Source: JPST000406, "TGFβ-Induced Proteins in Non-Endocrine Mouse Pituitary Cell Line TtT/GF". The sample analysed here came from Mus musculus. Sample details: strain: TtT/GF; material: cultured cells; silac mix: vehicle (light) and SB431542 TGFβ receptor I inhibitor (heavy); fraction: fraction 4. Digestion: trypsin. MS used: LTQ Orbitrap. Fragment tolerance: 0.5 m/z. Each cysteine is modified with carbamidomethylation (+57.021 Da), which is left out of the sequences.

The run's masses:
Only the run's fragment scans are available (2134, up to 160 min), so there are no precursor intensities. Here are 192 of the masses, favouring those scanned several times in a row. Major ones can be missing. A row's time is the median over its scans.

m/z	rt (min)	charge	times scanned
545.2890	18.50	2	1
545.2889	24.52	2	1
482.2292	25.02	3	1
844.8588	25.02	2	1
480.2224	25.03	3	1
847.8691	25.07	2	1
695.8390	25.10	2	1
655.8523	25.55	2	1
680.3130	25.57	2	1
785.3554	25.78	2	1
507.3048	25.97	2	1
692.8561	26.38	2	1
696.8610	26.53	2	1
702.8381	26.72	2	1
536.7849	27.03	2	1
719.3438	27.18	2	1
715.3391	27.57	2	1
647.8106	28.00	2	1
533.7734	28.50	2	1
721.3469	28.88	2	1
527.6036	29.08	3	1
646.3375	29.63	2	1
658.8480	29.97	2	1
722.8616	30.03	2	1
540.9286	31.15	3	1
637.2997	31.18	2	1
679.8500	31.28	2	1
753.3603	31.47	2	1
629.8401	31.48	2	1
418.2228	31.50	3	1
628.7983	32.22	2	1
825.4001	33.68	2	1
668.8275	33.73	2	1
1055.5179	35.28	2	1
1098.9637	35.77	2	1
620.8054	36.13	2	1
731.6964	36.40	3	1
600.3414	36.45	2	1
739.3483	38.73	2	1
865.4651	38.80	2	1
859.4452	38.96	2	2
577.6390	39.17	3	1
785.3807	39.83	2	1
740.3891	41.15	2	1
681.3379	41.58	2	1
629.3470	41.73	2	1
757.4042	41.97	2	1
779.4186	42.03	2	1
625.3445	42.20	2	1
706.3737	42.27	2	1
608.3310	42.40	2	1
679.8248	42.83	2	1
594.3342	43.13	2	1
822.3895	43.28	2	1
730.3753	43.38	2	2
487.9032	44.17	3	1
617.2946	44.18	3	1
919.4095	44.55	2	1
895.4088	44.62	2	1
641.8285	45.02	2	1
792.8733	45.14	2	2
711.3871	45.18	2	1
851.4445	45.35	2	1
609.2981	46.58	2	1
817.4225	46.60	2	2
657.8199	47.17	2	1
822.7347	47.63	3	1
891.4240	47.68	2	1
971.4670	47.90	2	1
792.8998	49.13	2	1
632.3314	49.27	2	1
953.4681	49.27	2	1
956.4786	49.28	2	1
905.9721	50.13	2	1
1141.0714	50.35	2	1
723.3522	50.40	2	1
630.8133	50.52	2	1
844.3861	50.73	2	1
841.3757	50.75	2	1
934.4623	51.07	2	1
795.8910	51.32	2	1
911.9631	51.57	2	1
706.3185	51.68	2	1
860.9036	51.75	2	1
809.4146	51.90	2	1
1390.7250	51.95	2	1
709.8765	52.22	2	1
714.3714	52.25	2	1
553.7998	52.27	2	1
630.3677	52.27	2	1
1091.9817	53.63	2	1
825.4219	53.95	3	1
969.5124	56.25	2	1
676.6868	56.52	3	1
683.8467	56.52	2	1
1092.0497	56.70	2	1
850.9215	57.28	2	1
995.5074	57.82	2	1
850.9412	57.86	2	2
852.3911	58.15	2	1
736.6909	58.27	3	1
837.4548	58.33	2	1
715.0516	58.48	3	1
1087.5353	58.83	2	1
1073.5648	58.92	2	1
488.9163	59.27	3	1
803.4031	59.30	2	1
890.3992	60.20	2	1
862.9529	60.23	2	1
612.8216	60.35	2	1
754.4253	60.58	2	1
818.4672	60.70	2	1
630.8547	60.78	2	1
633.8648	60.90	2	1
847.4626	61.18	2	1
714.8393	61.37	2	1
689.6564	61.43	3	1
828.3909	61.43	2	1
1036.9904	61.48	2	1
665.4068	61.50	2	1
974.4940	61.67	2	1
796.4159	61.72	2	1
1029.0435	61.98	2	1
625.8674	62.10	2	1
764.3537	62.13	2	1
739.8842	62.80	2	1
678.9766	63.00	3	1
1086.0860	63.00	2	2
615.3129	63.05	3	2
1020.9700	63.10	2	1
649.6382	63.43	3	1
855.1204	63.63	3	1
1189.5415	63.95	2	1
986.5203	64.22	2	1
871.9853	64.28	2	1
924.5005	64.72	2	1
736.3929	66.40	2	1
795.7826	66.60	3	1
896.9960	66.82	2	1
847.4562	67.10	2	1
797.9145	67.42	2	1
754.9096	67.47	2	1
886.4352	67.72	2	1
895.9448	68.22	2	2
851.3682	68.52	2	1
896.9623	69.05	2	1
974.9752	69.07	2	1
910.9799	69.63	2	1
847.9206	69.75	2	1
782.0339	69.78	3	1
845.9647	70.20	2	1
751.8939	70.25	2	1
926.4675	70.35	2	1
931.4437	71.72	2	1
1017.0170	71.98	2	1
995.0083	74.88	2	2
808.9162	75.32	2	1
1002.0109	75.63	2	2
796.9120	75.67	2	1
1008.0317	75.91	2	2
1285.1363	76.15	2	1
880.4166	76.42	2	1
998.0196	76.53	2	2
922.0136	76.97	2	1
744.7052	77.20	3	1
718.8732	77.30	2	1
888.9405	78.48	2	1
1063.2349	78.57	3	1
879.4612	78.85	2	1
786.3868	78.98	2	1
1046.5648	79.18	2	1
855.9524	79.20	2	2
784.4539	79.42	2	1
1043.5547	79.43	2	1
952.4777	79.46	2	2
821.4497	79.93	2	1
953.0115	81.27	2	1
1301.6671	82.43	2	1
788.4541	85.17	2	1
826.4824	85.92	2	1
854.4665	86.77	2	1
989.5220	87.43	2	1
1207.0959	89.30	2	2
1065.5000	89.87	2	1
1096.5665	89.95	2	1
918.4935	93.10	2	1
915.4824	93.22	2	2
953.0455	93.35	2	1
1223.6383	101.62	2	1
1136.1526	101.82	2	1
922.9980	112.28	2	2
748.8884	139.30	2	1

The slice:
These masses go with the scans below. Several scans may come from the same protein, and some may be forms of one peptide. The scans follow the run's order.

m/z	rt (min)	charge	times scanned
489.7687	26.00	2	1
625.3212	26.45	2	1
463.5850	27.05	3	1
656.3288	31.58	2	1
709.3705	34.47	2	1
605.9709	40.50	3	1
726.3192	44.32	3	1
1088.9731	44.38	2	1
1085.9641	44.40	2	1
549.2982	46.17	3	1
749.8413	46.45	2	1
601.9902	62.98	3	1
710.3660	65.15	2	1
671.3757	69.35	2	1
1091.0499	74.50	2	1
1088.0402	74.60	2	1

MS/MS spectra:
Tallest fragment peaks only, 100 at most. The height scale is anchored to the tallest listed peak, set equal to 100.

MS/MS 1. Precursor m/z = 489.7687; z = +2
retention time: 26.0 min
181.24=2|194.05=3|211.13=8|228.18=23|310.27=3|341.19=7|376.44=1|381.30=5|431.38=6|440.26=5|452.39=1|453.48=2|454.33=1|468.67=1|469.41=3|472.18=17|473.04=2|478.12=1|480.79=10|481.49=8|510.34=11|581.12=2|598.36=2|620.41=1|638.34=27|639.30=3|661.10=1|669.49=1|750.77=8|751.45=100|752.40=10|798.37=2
Candidates, best first:
1. VQLQEAER[Label:13C(6)] [very high, 99%]
Fragment assignments: 181.24 y1, 211.13 b2-NH3, 228.18 b2, 310.27 y2, 341.19 b3, 381.30 y3, 431.38 y7-H2O++, 440.26 y7++, 469.41 b4, 480.79 prec-H2O++, 510.34 y4, 598.36 b5, 638.34 y5, 639.30 y5 isotope, 669.49 b6, 751.45 y6, 752.40 y6 isotope, 798.37 b7

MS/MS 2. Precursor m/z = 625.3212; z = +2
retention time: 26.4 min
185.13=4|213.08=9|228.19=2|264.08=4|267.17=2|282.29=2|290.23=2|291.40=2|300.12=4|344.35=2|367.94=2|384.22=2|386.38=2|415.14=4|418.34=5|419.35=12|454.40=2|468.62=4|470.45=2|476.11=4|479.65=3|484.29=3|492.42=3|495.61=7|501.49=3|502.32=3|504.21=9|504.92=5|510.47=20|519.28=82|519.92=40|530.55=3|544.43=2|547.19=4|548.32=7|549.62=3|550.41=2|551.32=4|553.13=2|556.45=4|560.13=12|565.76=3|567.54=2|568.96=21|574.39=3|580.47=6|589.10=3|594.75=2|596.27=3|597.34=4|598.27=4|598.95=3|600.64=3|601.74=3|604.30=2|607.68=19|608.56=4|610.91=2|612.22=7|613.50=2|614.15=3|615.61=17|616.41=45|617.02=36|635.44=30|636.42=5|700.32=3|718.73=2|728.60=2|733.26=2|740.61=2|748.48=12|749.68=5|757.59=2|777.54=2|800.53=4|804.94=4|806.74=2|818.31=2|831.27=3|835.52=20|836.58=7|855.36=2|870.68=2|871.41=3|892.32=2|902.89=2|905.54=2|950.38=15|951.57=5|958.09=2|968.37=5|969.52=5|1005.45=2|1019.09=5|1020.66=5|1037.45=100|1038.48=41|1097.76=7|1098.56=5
Candidates, best first:
1. LVSDSLSEHEK[Label:13C(6)] [very high, 99%]
Fragment assignments: 213.08 b2, 419.35 y3, 484.29 b5-H2O, 510.47 y9-H2O++, 519.28 y9++, 548.32 y4, 560.13 y10-H2O++, 568.96 y10++, 597.34 b6-H2O, 615.61 b6, 616.41 prec-H2O++, 635.44 y5, 636.42 y5 isotope, 748.48 y6, 835.52 y7, 836.58 y7 isotope, 950.38 y8, 951.57 y8 isotope, 1037.45 y9, 1038.48 y9 isotope

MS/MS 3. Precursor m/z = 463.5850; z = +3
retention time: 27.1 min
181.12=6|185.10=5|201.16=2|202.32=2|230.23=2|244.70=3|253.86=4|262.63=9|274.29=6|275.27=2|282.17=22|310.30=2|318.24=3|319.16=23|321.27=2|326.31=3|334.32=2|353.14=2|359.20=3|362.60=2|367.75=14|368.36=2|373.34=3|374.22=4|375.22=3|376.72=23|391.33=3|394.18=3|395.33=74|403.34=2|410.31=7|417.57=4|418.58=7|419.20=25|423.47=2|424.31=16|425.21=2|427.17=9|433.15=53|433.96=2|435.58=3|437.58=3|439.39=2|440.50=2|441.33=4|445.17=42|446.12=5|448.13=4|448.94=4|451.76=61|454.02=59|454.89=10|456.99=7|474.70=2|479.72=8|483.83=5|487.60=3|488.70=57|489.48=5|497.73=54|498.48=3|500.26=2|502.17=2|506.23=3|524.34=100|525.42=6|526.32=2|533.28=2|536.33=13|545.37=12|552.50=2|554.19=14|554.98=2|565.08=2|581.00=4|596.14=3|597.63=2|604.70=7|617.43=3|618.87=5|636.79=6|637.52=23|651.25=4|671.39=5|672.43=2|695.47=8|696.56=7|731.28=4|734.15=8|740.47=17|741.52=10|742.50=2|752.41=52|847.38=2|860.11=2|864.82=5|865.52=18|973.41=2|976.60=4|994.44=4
Candidates, best first:
1. K[Label:13C(6)]GESQTDIEITR[Label:13C(6)] [very high, 99%]
Fragment assignments: 181.12 y1, 262.63 y4++, 282.17 y2, 319.16 b6++ or y5++, 321.27 b3, 367.75 b7-H2O++ or y6-H2O++, 376.72 b7++ or y6++, 395.33 y3, 424.31 b8-H2O++, 427.17 y7++, 433.15 b8++, 488.70 b9-H2O++, 497.73 b9++, 524.34 y4, 525.42 y4 isotope, 536.33 b5, 545.37 b10-H2O++, 554.19 b10++, 637.52 y5, 752.41 b7 or y6, 865.52 b8, 994.44 b9

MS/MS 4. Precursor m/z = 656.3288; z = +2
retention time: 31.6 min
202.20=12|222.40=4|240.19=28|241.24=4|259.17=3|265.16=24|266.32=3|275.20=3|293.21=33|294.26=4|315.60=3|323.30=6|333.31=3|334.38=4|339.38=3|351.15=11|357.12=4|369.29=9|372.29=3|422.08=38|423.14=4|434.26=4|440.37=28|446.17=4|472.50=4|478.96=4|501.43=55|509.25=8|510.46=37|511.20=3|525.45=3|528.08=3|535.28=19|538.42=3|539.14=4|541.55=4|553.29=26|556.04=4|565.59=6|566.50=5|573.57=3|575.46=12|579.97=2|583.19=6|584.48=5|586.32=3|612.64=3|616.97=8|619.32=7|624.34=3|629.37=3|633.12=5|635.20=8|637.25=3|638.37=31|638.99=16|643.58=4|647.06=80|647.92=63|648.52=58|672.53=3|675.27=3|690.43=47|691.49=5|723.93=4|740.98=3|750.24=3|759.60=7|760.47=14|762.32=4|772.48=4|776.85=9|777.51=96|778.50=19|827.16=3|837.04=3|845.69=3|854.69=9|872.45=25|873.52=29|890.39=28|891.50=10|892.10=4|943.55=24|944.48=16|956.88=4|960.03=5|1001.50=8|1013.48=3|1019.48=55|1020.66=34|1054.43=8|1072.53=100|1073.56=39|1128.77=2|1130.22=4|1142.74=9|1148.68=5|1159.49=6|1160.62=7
Candidates, best first:
1. YEELSHLAESK[Label:13C(6)] [very high, 99%]
Fragment assignments: 240.19 y2, 265.16 a2, 275.20 b2-H2O, 293.21 b2, 351.15 y3-H2O, 369.29 y3, 422.08 b3, 423.14 b3 isotope, 440.37 y4, 510.46 y9++, 535.28 b4, 553.29 y5, 647.06 prec-H2O++, 690.43 y6, 691.49 y6 isotope, 760.47 y7-NH3, 777.51 y7, 778.50 y7 isotope, 872.45 b7, 873.52 y8-NH3, 890.39 y8, 891.50 y8 isotope, 943.55 b8, 944.48 b8 isotope, 1001.50 y9-H2O, 1019.48 y9, 1020.66 y9 isotope, 1054.43 b9-H2O, 1072.53 b9, 1073.56 b9 isotope, 1148.68 y10, 1159.49 b10

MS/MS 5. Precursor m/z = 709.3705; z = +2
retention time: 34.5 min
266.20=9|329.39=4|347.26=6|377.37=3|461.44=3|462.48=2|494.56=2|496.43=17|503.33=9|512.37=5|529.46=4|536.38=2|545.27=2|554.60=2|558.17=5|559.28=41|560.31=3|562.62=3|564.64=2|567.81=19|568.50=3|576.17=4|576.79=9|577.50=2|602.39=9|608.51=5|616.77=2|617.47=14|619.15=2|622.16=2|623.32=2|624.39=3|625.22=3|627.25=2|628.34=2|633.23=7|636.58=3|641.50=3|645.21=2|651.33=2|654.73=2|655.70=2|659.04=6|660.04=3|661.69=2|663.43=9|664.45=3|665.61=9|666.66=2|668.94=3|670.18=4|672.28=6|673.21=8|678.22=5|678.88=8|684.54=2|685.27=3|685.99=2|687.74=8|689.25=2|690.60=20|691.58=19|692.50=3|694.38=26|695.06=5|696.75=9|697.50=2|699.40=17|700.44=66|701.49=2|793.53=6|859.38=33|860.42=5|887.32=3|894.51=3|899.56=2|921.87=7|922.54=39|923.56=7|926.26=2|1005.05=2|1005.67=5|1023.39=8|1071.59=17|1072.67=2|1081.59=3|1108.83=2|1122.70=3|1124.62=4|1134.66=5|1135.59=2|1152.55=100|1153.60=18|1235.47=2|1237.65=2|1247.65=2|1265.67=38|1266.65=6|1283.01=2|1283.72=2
Candidates, best first:
1. SPR[Label:13C(6)]PDSFETEIK[Label:13C(6)] [very high, 99%]
Fragment assignments: 266.20 y2, 347.26 b3, 377.37 y3-H2O, 496.43 y4, 559.28 b5, 560.31 b5 isotope, 576.79 b10++, 617.47 y10++, 628.34 b6-H2O, 700.44 prec-H2O++, 793.53 b7, 859.38 y7, 860.42 y7 isotope, 894.51 a8, 922.54 b8, 923.56 b8 isotope, 1023.39 b9, 1071.59 y9, 1072.67 y9 isotope, 1152.55 b10, 1153.60 b10 isotope, 1247.65 b11-H2O, 1265.67 b11, 1266.65 b11 isotope

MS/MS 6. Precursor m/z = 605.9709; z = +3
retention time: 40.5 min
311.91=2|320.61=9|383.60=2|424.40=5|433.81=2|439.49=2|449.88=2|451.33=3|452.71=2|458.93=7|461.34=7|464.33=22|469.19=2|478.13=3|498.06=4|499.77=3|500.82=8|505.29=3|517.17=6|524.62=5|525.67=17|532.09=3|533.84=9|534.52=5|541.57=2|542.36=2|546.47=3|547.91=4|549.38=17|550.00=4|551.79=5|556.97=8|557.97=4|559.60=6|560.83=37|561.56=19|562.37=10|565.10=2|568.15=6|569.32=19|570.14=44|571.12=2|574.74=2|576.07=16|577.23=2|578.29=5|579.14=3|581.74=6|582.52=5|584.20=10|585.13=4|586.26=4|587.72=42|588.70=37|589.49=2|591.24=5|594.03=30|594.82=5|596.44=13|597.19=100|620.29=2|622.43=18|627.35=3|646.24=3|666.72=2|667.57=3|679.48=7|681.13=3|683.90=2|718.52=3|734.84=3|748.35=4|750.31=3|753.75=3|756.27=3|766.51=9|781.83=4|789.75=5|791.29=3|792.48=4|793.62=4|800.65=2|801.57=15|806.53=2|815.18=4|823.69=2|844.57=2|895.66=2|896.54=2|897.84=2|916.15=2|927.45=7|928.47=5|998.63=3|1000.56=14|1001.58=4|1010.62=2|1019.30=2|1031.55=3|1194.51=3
Candidates, best first:
1. DVGR[Label:13C(6)]PNFEESGPTSVGR[Label:13C(6)] [very high, 99%]
Fragment assignments: 424.40 y4, 525.67 b9++ or y5, 569.32 b10++, 622.43 y6, 679.48 y7, 766.51 y8, 801.57 y15++, 895.66 y9

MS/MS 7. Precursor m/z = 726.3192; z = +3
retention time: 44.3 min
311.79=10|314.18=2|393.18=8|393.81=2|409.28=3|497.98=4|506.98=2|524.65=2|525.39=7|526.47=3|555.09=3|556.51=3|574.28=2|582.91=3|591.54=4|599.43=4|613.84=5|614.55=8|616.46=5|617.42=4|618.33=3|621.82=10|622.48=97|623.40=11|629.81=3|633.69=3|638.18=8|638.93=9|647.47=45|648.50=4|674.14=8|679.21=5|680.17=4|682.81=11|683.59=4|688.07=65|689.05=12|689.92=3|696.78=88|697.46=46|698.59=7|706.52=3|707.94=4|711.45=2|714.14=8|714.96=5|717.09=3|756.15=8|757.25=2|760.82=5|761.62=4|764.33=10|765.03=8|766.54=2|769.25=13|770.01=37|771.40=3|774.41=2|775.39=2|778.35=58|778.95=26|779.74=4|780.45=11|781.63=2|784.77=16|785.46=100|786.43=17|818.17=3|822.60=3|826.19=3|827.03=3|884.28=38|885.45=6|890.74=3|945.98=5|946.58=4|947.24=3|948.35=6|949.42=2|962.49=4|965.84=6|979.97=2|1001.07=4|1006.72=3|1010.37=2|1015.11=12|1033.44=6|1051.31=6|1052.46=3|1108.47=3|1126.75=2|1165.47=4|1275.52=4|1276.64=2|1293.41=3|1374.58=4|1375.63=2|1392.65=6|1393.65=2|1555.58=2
Candidates, best first:
1. ENECHFYAGGQVYPGEASR[Label:13C(6)] [very high, 99%]
Fragment assignments: 311.79 y6++, 393.18 y7++, 506.98 y9++, 525.39 y5, 526.47 y5 isotope, 599.43 y12++, 622.48 y6, 623.40 y6 isotope, 638.18 b11-H2O++, 647.47 b11++, 688.07 b12-H2O++, 696.78 b12++, 769.25 b13-H2O++, 778.35 b13++, 785.46 y7, 786.43 y7 isotope, 884.28 y8, 885.45 y8 isotope, 1033.44 b8-H2O, 1051.31 b8, 1052.46 b8 isotope, 1108.47 b9, 1126.75 y11, 1165.47 b10, 1293.41 b11, 1392.65 b12, 1393.65 b12 isotope, 1555.58 b13

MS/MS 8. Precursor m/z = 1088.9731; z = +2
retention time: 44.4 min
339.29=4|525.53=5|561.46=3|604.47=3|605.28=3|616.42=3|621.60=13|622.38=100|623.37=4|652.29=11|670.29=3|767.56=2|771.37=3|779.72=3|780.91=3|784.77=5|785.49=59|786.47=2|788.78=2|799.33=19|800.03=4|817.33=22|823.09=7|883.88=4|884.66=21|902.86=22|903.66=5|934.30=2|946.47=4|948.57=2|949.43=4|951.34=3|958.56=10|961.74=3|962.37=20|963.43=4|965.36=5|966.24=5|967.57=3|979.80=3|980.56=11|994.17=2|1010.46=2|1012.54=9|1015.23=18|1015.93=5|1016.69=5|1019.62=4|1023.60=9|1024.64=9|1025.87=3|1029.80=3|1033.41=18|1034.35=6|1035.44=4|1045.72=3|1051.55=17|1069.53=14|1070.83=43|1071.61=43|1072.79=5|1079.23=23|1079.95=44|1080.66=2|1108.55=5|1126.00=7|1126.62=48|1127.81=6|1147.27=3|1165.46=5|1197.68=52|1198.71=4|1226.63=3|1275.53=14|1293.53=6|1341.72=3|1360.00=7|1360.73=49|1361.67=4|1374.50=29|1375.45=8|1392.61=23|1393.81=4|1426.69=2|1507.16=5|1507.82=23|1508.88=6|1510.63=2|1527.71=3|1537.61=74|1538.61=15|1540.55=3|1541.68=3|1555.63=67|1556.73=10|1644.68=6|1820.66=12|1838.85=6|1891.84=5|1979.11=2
Same neutral mass as scan 7, at another charge and at about the same time. Recurring here: that scan's b10, b11, b12, b13, y6, y7, y8 and y11.
Candidates, best first:
1. ENECHFYAGGQVYPGEASR[Label:13C(6)] [very high, 99%]
Fragment assignments: 339.29 y3, 604.47 y6-H2O, 622.38 y6, 623.37 y6 isotope, 652.29 b5-H2O, 670.29 b5, 785.49 y7, 786.47 y7 isotope, 799.33 b6-H2O, 817.33 b6, 823.09 y15++, 884.66 y8, 902.86 y16++, 958.56 y17-H2O++, 962.37 b7-H2O, 967.57 y17++, 980.56 b7, 1012.54 y9, 1023.60 a8, 1024.64 y18++, 1033.41 b8-H2O, 1051.55 b8 or y10-H2O, 1069.53 y10, 1079.95 prec-H2O++, 1126.62 y11, 1127.81 y11 isotope, 1165.46 b10, 1197.68 y12, 1198.71 y12 isotope, 1275.53 b11-H2O, 1293.53 b11, 1360.73 y13, 1361.67 y13 isotope, 1374.50 b12-H2O, 1375.45 b12-H2O isotope, 1392.61 b12, 1507.82 y14, 1508.88 y14 isotope, 1527.71 a13, 1537.61 b13-H2O, 1555.63 b13, 1556.73 b13 isotope, 1820.66 b16-H2O, 1838.85 b16, 1891.84 b17-H2O

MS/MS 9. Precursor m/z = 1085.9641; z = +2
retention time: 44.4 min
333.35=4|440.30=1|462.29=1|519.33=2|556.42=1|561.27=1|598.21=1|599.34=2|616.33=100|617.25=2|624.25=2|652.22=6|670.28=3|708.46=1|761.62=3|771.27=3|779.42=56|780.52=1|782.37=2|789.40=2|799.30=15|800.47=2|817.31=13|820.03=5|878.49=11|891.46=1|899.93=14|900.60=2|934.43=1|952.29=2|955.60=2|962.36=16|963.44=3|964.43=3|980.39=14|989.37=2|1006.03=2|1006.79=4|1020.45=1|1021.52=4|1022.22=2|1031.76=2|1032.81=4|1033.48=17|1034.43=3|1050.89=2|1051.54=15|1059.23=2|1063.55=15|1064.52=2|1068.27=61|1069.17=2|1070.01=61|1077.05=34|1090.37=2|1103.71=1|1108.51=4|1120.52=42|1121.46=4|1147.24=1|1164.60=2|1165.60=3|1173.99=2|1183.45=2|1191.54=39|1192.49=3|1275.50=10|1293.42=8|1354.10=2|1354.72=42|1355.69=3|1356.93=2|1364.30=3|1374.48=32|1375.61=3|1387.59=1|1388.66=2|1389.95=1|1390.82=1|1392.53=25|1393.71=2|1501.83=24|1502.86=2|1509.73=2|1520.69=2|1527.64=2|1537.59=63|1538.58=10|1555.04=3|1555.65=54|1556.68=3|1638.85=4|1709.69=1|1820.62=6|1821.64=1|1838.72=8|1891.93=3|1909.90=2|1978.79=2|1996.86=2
Compared with scan 8, this peptide measures about 6.02 Da lighter. The peaks in common include that scan's b5, b6, b7, b10, b11, b12, b13 and b16. Shifted by that mass: scan 8's y3 to 333.35, y6 to 616.33, y7 to 779.42, y8 to 878.49, y10 to 1063.55.
Candidates, best first:
1. ENECHFYAGGQVYPGEASR [very high, 99%]
Fragment assignments: 333.35 y3, 462.29 y4, 519.33 y5, 599.34 y6-NH3, 616.33 y6, 617.25 y6 isotope, 652.22 b5-H2O, 670.28 b5, 779.42 y7, 780.52 y7 isotope, 789.40 a6, 799.30 b6-H2O, 800.47 b6-H2O isotope, 817.31 b6, 820.03 y15++, 878.49 y8, 899.93 y16++, 962.36 b7-H2O, 980.39 b7, 1021.52 y18++, 1033.48 b8-H2O, 1051.54 b8, 1063.55 y10, 1064.52 y10 isotope, 1077.05 prec-H2O++, 1090.37 b9-H2O, 1108.51 b9, 1120.52 y11, 1121.46 y11 isotope, 1165.60 b10, 1191.54 y12, 1192.49 y12 isotope, 1275.50 b11-H2O, 1293.42 b11, 1354.72 y13, 1355.69 y13 isotope, 1392.53 b12, 1393.71 b12 isotope, 1501.83 y14, 1502.86 y14 isotope, 1527.64 a13, 1537.59 b13-H2O, 1538.58 b13-H2O isotope, 1555.65 b13, 1556.68 b13 isotope, 1638.85 y15, 1709.69 b15, 1820.62 b16-H2O, 1821.64 b16-H2O isotope, 1838.72 b16, 1891.93 b17-H2O, 1978.79 b18-H2O, 1996.86 b18

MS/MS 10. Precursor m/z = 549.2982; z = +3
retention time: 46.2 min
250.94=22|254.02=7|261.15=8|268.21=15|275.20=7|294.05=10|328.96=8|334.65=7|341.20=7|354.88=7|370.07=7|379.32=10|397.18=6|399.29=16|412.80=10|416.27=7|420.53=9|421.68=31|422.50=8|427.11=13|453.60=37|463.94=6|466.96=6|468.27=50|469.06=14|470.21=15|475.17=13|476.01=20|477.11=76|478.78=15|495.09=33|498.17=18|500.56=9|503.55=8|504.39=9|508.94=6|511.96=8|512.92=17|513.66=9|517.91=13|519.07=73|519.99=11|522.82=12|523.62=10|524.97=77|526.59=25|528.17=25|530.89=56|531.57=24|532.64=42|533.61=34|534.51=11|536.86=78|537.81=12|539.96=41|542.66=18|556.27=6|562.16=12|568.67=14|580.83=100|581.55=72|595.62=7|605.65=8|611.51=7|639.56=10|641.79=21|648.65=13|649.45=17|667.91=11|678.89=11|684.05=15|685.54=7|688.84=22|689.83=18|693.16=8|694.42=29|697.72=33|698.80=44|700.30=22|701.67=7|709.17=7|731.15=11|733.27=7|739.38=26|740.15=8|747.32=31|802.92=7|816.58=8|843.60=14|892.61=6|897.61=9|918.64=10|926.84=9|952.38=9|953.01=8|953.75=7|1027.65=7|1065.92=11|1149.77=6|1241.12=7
Candidates, best first:
1. YSLK[Label:13C(6)]PNDQILAEDK[Label:13C(6)] [very high, 99%]
Fragment assignments: 268.21 y2, 397.18 y3, 412.80 b7++, 468.27 y4, 477.11 b8++, 495.09 y13+++, 498.17 b4, 526.59 y9++, 580.83 b10-H2O++, 581.55 y5, 641.79 y11++, 694.42 y6, 698.80 y12++, 747.32 b13++, 952.38 b8

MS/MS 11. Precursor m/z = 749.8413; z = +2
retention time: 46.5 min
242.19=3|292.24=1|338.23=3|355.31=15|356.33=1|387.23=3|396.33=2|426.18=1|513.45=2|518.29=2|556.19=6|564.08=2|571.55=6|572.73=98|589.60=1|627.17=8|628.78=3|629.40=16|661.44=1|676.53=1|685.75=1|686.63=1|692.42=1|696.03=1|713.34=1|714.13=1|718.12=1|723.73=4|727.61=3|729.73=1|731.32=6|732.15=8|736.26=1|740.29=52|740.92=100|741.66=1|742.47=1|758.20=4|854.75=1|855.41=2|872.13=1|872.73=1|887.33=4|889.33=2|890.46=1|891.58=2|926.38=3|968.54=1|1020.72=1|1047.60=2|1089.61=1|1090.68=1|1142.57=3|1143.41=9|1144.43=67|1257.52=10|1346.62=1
Candidates, best first:
1. QLLPCEMACNEK[Label:13C(6)] [very high, 99%]
Fragment assignments: 242.19 b2, 338.23 b3-NH3, 355.31 b3, 356.33 b3 isotope, 396.33 y3, 556.19 y4, 572.73 y9++, 627.17 y5, 629.40 y10++, 740.92 prec-H2O++, 758.20 y6, 887.33 y7, 926.38 b8-NH3, 1047.60 y8, 1144.43 y9, 1257.52 y10

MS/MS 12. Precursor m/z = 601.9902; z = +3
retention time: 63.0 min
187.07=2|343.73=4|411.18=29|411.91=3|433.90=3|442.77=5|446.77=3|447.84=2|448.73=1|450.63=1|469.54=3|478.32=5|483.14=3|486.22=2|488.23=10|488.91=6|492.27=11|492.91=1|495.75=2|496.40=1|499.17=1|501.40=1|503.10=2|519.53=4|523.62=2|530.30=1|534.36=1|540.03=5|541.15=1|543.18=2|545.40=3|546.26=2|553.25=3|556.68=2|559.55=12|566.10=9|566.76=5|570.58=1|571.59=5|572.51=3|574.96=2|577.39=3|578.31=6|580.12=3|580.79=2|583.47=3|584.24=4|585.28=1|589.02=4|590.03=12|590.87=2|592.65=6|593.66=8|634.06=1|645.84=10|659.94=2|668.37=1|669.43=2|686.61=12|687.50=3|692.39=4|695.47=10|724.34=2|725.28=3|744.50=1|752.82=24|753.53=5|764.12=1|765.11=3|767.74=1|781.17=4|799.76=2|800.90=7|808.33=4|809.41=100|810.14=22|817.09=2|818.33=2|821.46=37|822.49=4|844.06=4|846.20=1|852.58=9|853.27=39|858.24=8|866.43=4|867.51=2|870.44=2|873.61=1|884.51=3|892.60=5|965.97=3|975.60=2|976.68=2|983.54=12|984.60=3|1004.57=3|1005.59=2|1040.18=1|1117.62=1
Candidates, best first:
1. VSLDVNHFAPEELTVK[Label:13C(6)] [very high, 99%]
Fragment assignments: 187.07 b2, 411.18 y7++, 446.77 y8++, 492.27 b9++, 577.39 y5-H2O, 589.02 y10++, 645.84 y11++, 686.61 y12-H2O++, 695.47 y12++, 724.34 y6, 752.82 y13++, 809.41 y14++, 821.46 y7, 822.49 y7 isotope, 853.27 y15++, 892.60 y8, 983.54 b9, 984.60 b9 isotope

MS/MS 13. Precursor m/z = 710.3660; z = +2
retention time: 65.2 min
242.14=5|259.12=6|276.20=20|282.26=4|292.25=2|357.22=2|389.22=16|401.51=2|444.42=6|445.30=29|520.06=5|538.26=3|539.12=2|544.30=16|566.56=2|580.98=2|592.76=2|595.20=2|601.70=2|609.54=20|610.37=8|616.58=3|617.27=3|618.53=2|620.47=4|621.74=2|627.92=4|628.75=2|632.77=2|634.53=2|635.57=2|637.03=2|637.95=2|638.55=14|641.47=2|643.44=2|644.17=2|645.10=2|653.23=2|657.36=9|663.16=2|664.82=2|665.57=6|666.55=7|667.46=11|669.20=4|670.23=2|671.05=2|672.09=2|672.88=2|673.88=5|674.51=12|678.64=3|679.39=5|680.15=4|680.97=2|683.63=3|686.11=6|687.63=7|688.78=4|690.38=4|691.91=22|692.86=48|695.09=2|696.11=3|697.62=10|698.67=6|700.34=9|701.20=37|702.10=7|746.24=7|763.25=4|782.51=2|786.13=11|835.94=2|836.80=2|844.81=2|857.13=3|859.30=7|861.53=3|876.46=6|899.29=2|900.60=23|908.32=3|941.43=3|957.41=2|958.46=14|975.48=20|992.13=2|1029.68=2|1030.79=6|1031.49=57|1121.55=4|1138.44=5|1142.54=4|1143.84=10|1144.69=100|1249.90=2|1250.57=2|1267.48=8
Candidates, best first:
1. FQIMNEIVYEK[Label:13C(6)] [very high, 99%]
Fragment assignments: 259.12 b2-NH3, 276.20 b2, 282.26 y2, 389.22 b3, 445.30 y3, 544.30 y4, 617.27 b5-NH3, 657.36 y5, 701.20 prec-H2O++, 746.24 b6-NH3, 763.25 b6, 859.30 b7-NH3, 876.46 b7, 900.60 y7, 957.41 b8-H2O, 958.46 b8-NH3, 975.48 b8, 1031.49 y8, 1121.55 b9-NH3, 1138.44 b9, 1144.69 y9, 1250.57 b10-NH3, 1267.48 b10

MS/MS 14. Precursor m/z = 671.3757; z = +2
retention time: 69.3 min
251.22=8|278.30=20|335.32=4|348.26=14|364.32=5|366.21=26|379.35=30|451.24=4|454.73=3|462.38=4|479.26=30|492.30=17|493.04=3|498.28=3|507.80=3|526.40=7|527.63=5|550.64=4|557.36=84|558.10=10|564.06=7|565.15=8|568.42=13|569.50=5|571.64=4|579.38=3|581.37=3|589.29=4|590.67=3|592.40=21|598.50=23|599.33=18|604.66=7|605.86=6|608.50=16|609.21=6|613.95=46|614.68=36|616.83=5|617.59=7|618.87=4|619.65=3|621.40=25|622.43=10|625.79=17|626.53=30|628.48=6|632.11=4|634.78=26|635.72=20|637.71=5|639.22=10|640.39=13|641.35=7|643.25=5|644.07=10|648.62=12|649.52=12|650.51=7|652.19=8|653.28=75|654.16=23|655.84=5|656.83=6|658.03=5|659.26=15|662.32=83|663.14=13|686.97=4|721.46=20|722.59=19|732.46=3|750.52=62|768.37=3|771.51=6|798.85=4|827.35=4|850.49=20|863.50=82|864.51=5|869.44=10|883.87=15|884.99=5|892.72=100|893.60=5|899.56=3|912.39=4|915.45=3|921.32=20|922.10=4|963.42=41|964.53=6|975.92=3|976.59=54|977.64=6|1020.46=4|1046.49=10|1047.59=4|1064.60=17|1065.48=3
Candidates, best first:
1. DLHLLEEITPR[Label:13C(6)] [very high, 99%]
Fragment assignments: 278.30 y2, 348.26 b3-H2O, 366.21 b3, 379.35 y3, 451.24 a4, 479.26 b4, 492.30 y4, 557.36 y9++, 592.40 b5, 613.95 y10++, 621.40 y5, 622.43 y5 isotope, 662.32 prec-H2O++, 721.46 b6, 732.46 y6-H2O, 750.52 y6, 850.49 b7, 863.50 y7, 864.51 y7 isotope, 963.42 b8, 964.53 b8 isotope, 976.59 y8, 977.64 y8 isotope, 1064.60 b9, 1065.48 b9 isotope

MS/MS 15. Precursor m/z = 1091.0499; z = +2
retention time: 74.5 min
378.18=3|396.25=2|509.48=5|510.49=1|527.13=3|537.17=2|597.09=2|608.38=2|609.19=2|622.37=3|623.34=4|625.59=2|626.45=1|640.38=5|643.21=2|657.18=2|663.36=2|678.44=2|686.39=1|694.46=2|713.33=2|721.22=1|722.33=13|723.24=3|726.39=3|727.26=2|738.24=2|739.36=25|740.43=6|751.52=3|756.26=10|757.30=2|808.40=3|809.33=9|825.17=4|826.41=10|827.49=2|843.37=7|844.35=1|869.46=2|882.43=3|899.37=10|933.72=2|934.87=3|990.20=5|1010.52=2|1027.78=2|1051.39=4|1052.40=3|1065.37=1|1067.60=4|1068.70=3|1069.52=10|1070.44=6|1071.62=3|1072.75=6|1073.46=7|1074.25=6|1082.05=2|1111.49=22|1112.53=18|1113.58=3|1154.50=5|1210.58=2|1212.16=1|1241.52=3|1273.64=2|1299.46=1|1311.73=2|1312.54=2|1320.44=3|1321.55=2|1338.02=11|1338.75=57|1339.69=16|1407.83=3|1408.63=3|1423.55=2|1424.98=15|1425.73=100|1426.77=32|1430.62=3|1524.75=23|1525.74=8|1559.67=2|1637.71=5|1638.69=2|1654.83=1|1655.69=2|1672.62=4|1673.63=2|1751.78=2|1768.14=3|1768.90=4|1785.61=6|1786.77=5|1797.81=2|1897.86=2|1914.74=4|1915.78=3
Candidates, best first:
1. AMLNNLVSPSSGQMELLENK[Label:13C(6)] [very high, 99%]
Fragment assignments: 378.18 y3-H2O, 396.25 y3, 527.13 b5-NH3, 622.37 y5, 640.38 b6-NH3, 657.18 b6, 738.24 b7-H2O, 739.36 b7-NH3, 740.43 b7-NH3 isotope, 751.52 y6, 756.26 b7, 757.30 b7 isotope, 826.41 b8-NH3, 827.49 b8-NH3 isotope, 843.37 b8, 844.35 b8 isotope, 882.43 y7, 990.20 y18++, 1067.60 y9, 1068.70 y9 isotope, 1241.52 y11, 1338.75 y12, 1339.69 y12 isotope, 1408.63 y13-NH3, 1425.73 y13, 1426.77 y13 isotope, 1430.62 b14, 1524.75 y14, 1525.74 y14 isotope, 1559.67 b15, 1637.71 y15, 1638.69 y15 isotope, 1672.62 b16, 1673.63 b16 isotope, 1751.78 y16, 1768.90 b17-NH3, 1914.74 b18, 1915.78 b18 isotope

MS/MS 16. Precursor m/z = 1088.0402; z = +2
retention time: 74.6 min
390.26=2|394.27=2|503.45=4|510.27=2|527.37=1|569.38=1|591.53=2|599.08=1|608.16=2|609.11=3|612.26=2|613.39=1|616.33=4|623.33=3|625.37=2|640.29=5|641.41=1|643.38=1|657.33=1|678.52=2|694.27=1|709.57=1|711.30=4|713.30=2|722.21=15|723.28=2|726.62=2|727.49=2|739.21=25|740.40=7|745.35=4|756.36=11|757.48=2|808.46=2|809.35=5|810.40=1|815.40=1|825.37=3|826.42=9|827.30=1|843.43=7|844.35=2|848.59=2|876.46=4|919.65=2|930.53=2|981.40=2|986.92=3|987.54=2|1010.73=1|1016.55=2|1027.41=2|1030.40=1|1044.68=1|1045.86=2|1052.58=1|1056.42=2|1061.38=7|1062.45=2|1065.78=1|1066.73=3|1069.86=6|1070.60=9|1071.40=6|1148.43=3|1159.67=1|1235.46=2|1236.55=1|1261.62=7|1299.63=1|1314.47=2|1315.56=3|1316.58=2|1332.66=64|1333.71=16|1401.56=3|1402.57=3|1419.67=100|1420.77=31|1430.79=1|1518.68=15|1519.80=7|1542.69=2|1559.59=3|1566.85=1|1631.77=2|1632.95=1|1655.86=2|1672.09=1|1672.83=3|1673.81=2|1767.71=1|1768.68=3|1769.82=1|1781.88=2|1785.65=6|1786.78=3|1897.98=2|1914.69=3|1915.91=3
Compared with scan 15, the neutral mass is about 6.02 Da lighter. Recurring here: that scan's b7, b8, b15 and b16. Moved by the same mass: scan 15's y5 to 616.33, y6 to 745.35, y7 to 876.46, y9 to 1061.38, y11 to 1235.46.
Candidates, best first:
1. AMLNNLVSPSSGQMELLENK [very high, 99%]
Fragment assignments: 616.33 y5, 640.29 b6-NH3, 641.41 b6-NH3 isotope, 739.21 b7-NH3, 740.40 b7-NH3 isotope, 745.35 y6, 756.36 b7, 757.48 b7 isotope, 825.37 b8-H2O, 826.42 b8-NH3, 827.30 b8-NH3 isotope, 843.43 b8, 844.35 b8 isotope, 876.46 y7, 986.92 y18++, 1027.41 b10, 1061.38 y9, 1062.45 y9 isotope, 1148.43 y10, 1235.46 y11, 1236.55 y11 isotope, 1299.63 b13, 1315.56 y12-NH3, 1316.58 y12-NH3 isotope, 1332.66 y12, 1333.71 y12 isotope, 1401.56 y13-H2O, 1419.67 y13, 1420.77 y13 isotope, 1518.68 y14, 1519.80 y14 isotope, 1559.59 b15, 1631.77 y15, 1632.95 y15 isotope, 1655.86 b16-NH3, 1672.83 b16, 1673.81 b16 isotope

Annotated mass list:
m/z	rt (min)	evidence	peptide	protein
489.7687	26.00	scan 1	VQLQEAER[Label:13C(6)]	Ktn1
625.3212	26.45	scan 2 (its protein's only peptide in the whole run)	LVSDSLSEHEK[Label:13C(6)]	Zfr (rests on one peptide)
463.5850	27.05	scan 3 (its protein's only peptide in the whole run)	K[Label:13C(6)]GESQTDIEITR[Label:13C(6)]	Cct3 (rests on one peptide)
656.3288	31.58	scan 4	YEELSHLAESK[Label:13C(6)]	Utrn
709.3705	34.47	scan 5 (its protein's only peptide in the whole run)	SPR[Label:13C(6)]PDSFETEIK[Label:13C(6)]	Rab3gap2 (rests on one peptide)
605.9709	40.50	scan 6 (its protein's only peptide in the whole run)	DVGR[Label:13C(6)]PNFEESGPTSVGR[Label:13C(6)]	Gigyf2 (rests on one peptide)
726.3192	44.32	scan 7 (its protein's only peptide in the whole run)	ENECHFYAGGQVYPGEASR[Label:13C(6)]	Prdx4 (rests on one peptide)
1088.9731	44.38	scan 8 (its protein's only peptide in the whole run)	ENECHFYAGGQVYPGEASR[Label:13C(6)]	Prdx4 (rests on one peptide)
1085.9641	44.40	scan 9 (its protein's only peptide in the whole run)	ENECHFYAGGQVYPGEASR	Prdx4 (rests on one peptide)
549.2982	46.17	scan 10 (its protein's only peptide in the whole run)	YSLK[Label:13C(6)]PNDQILAEDK[Label:13C(6)]	Adk (rests on one peptide)
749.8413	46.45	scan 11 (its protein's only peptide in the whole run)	QLLPCEMACNEK[Label:13C(6)]	Nans (rests on one peptide)
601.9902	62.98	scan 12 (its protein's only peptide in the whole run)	VSLDVNHFAPEELTVK[Label:13C(6)]	Hspb1 (rests on one peptide)
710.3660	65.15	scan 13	FQIMNEIVYEK[Label:13C(6)]	Snrnp200
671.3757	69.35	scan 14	DLHLLEEITPR[Label:13C(6)]	Utrn
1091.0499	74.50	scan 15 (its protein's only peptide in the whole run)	AMLNNLVSPSSGQMELLENK[Label:13C(6)]	Htatip2 (rests on one peptide)
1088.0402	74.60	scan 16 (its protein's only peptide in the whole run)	AMLNNLVSPSSGQMELLENK	Htatip2 (rests on one peptide)

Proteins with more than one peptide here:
- Scans 4 and 14: 2 peptides of Utrophin (Utrn, E9Q6R7). These scans cover residues 1007-1017 and 1318-1328 of its 3430 residues.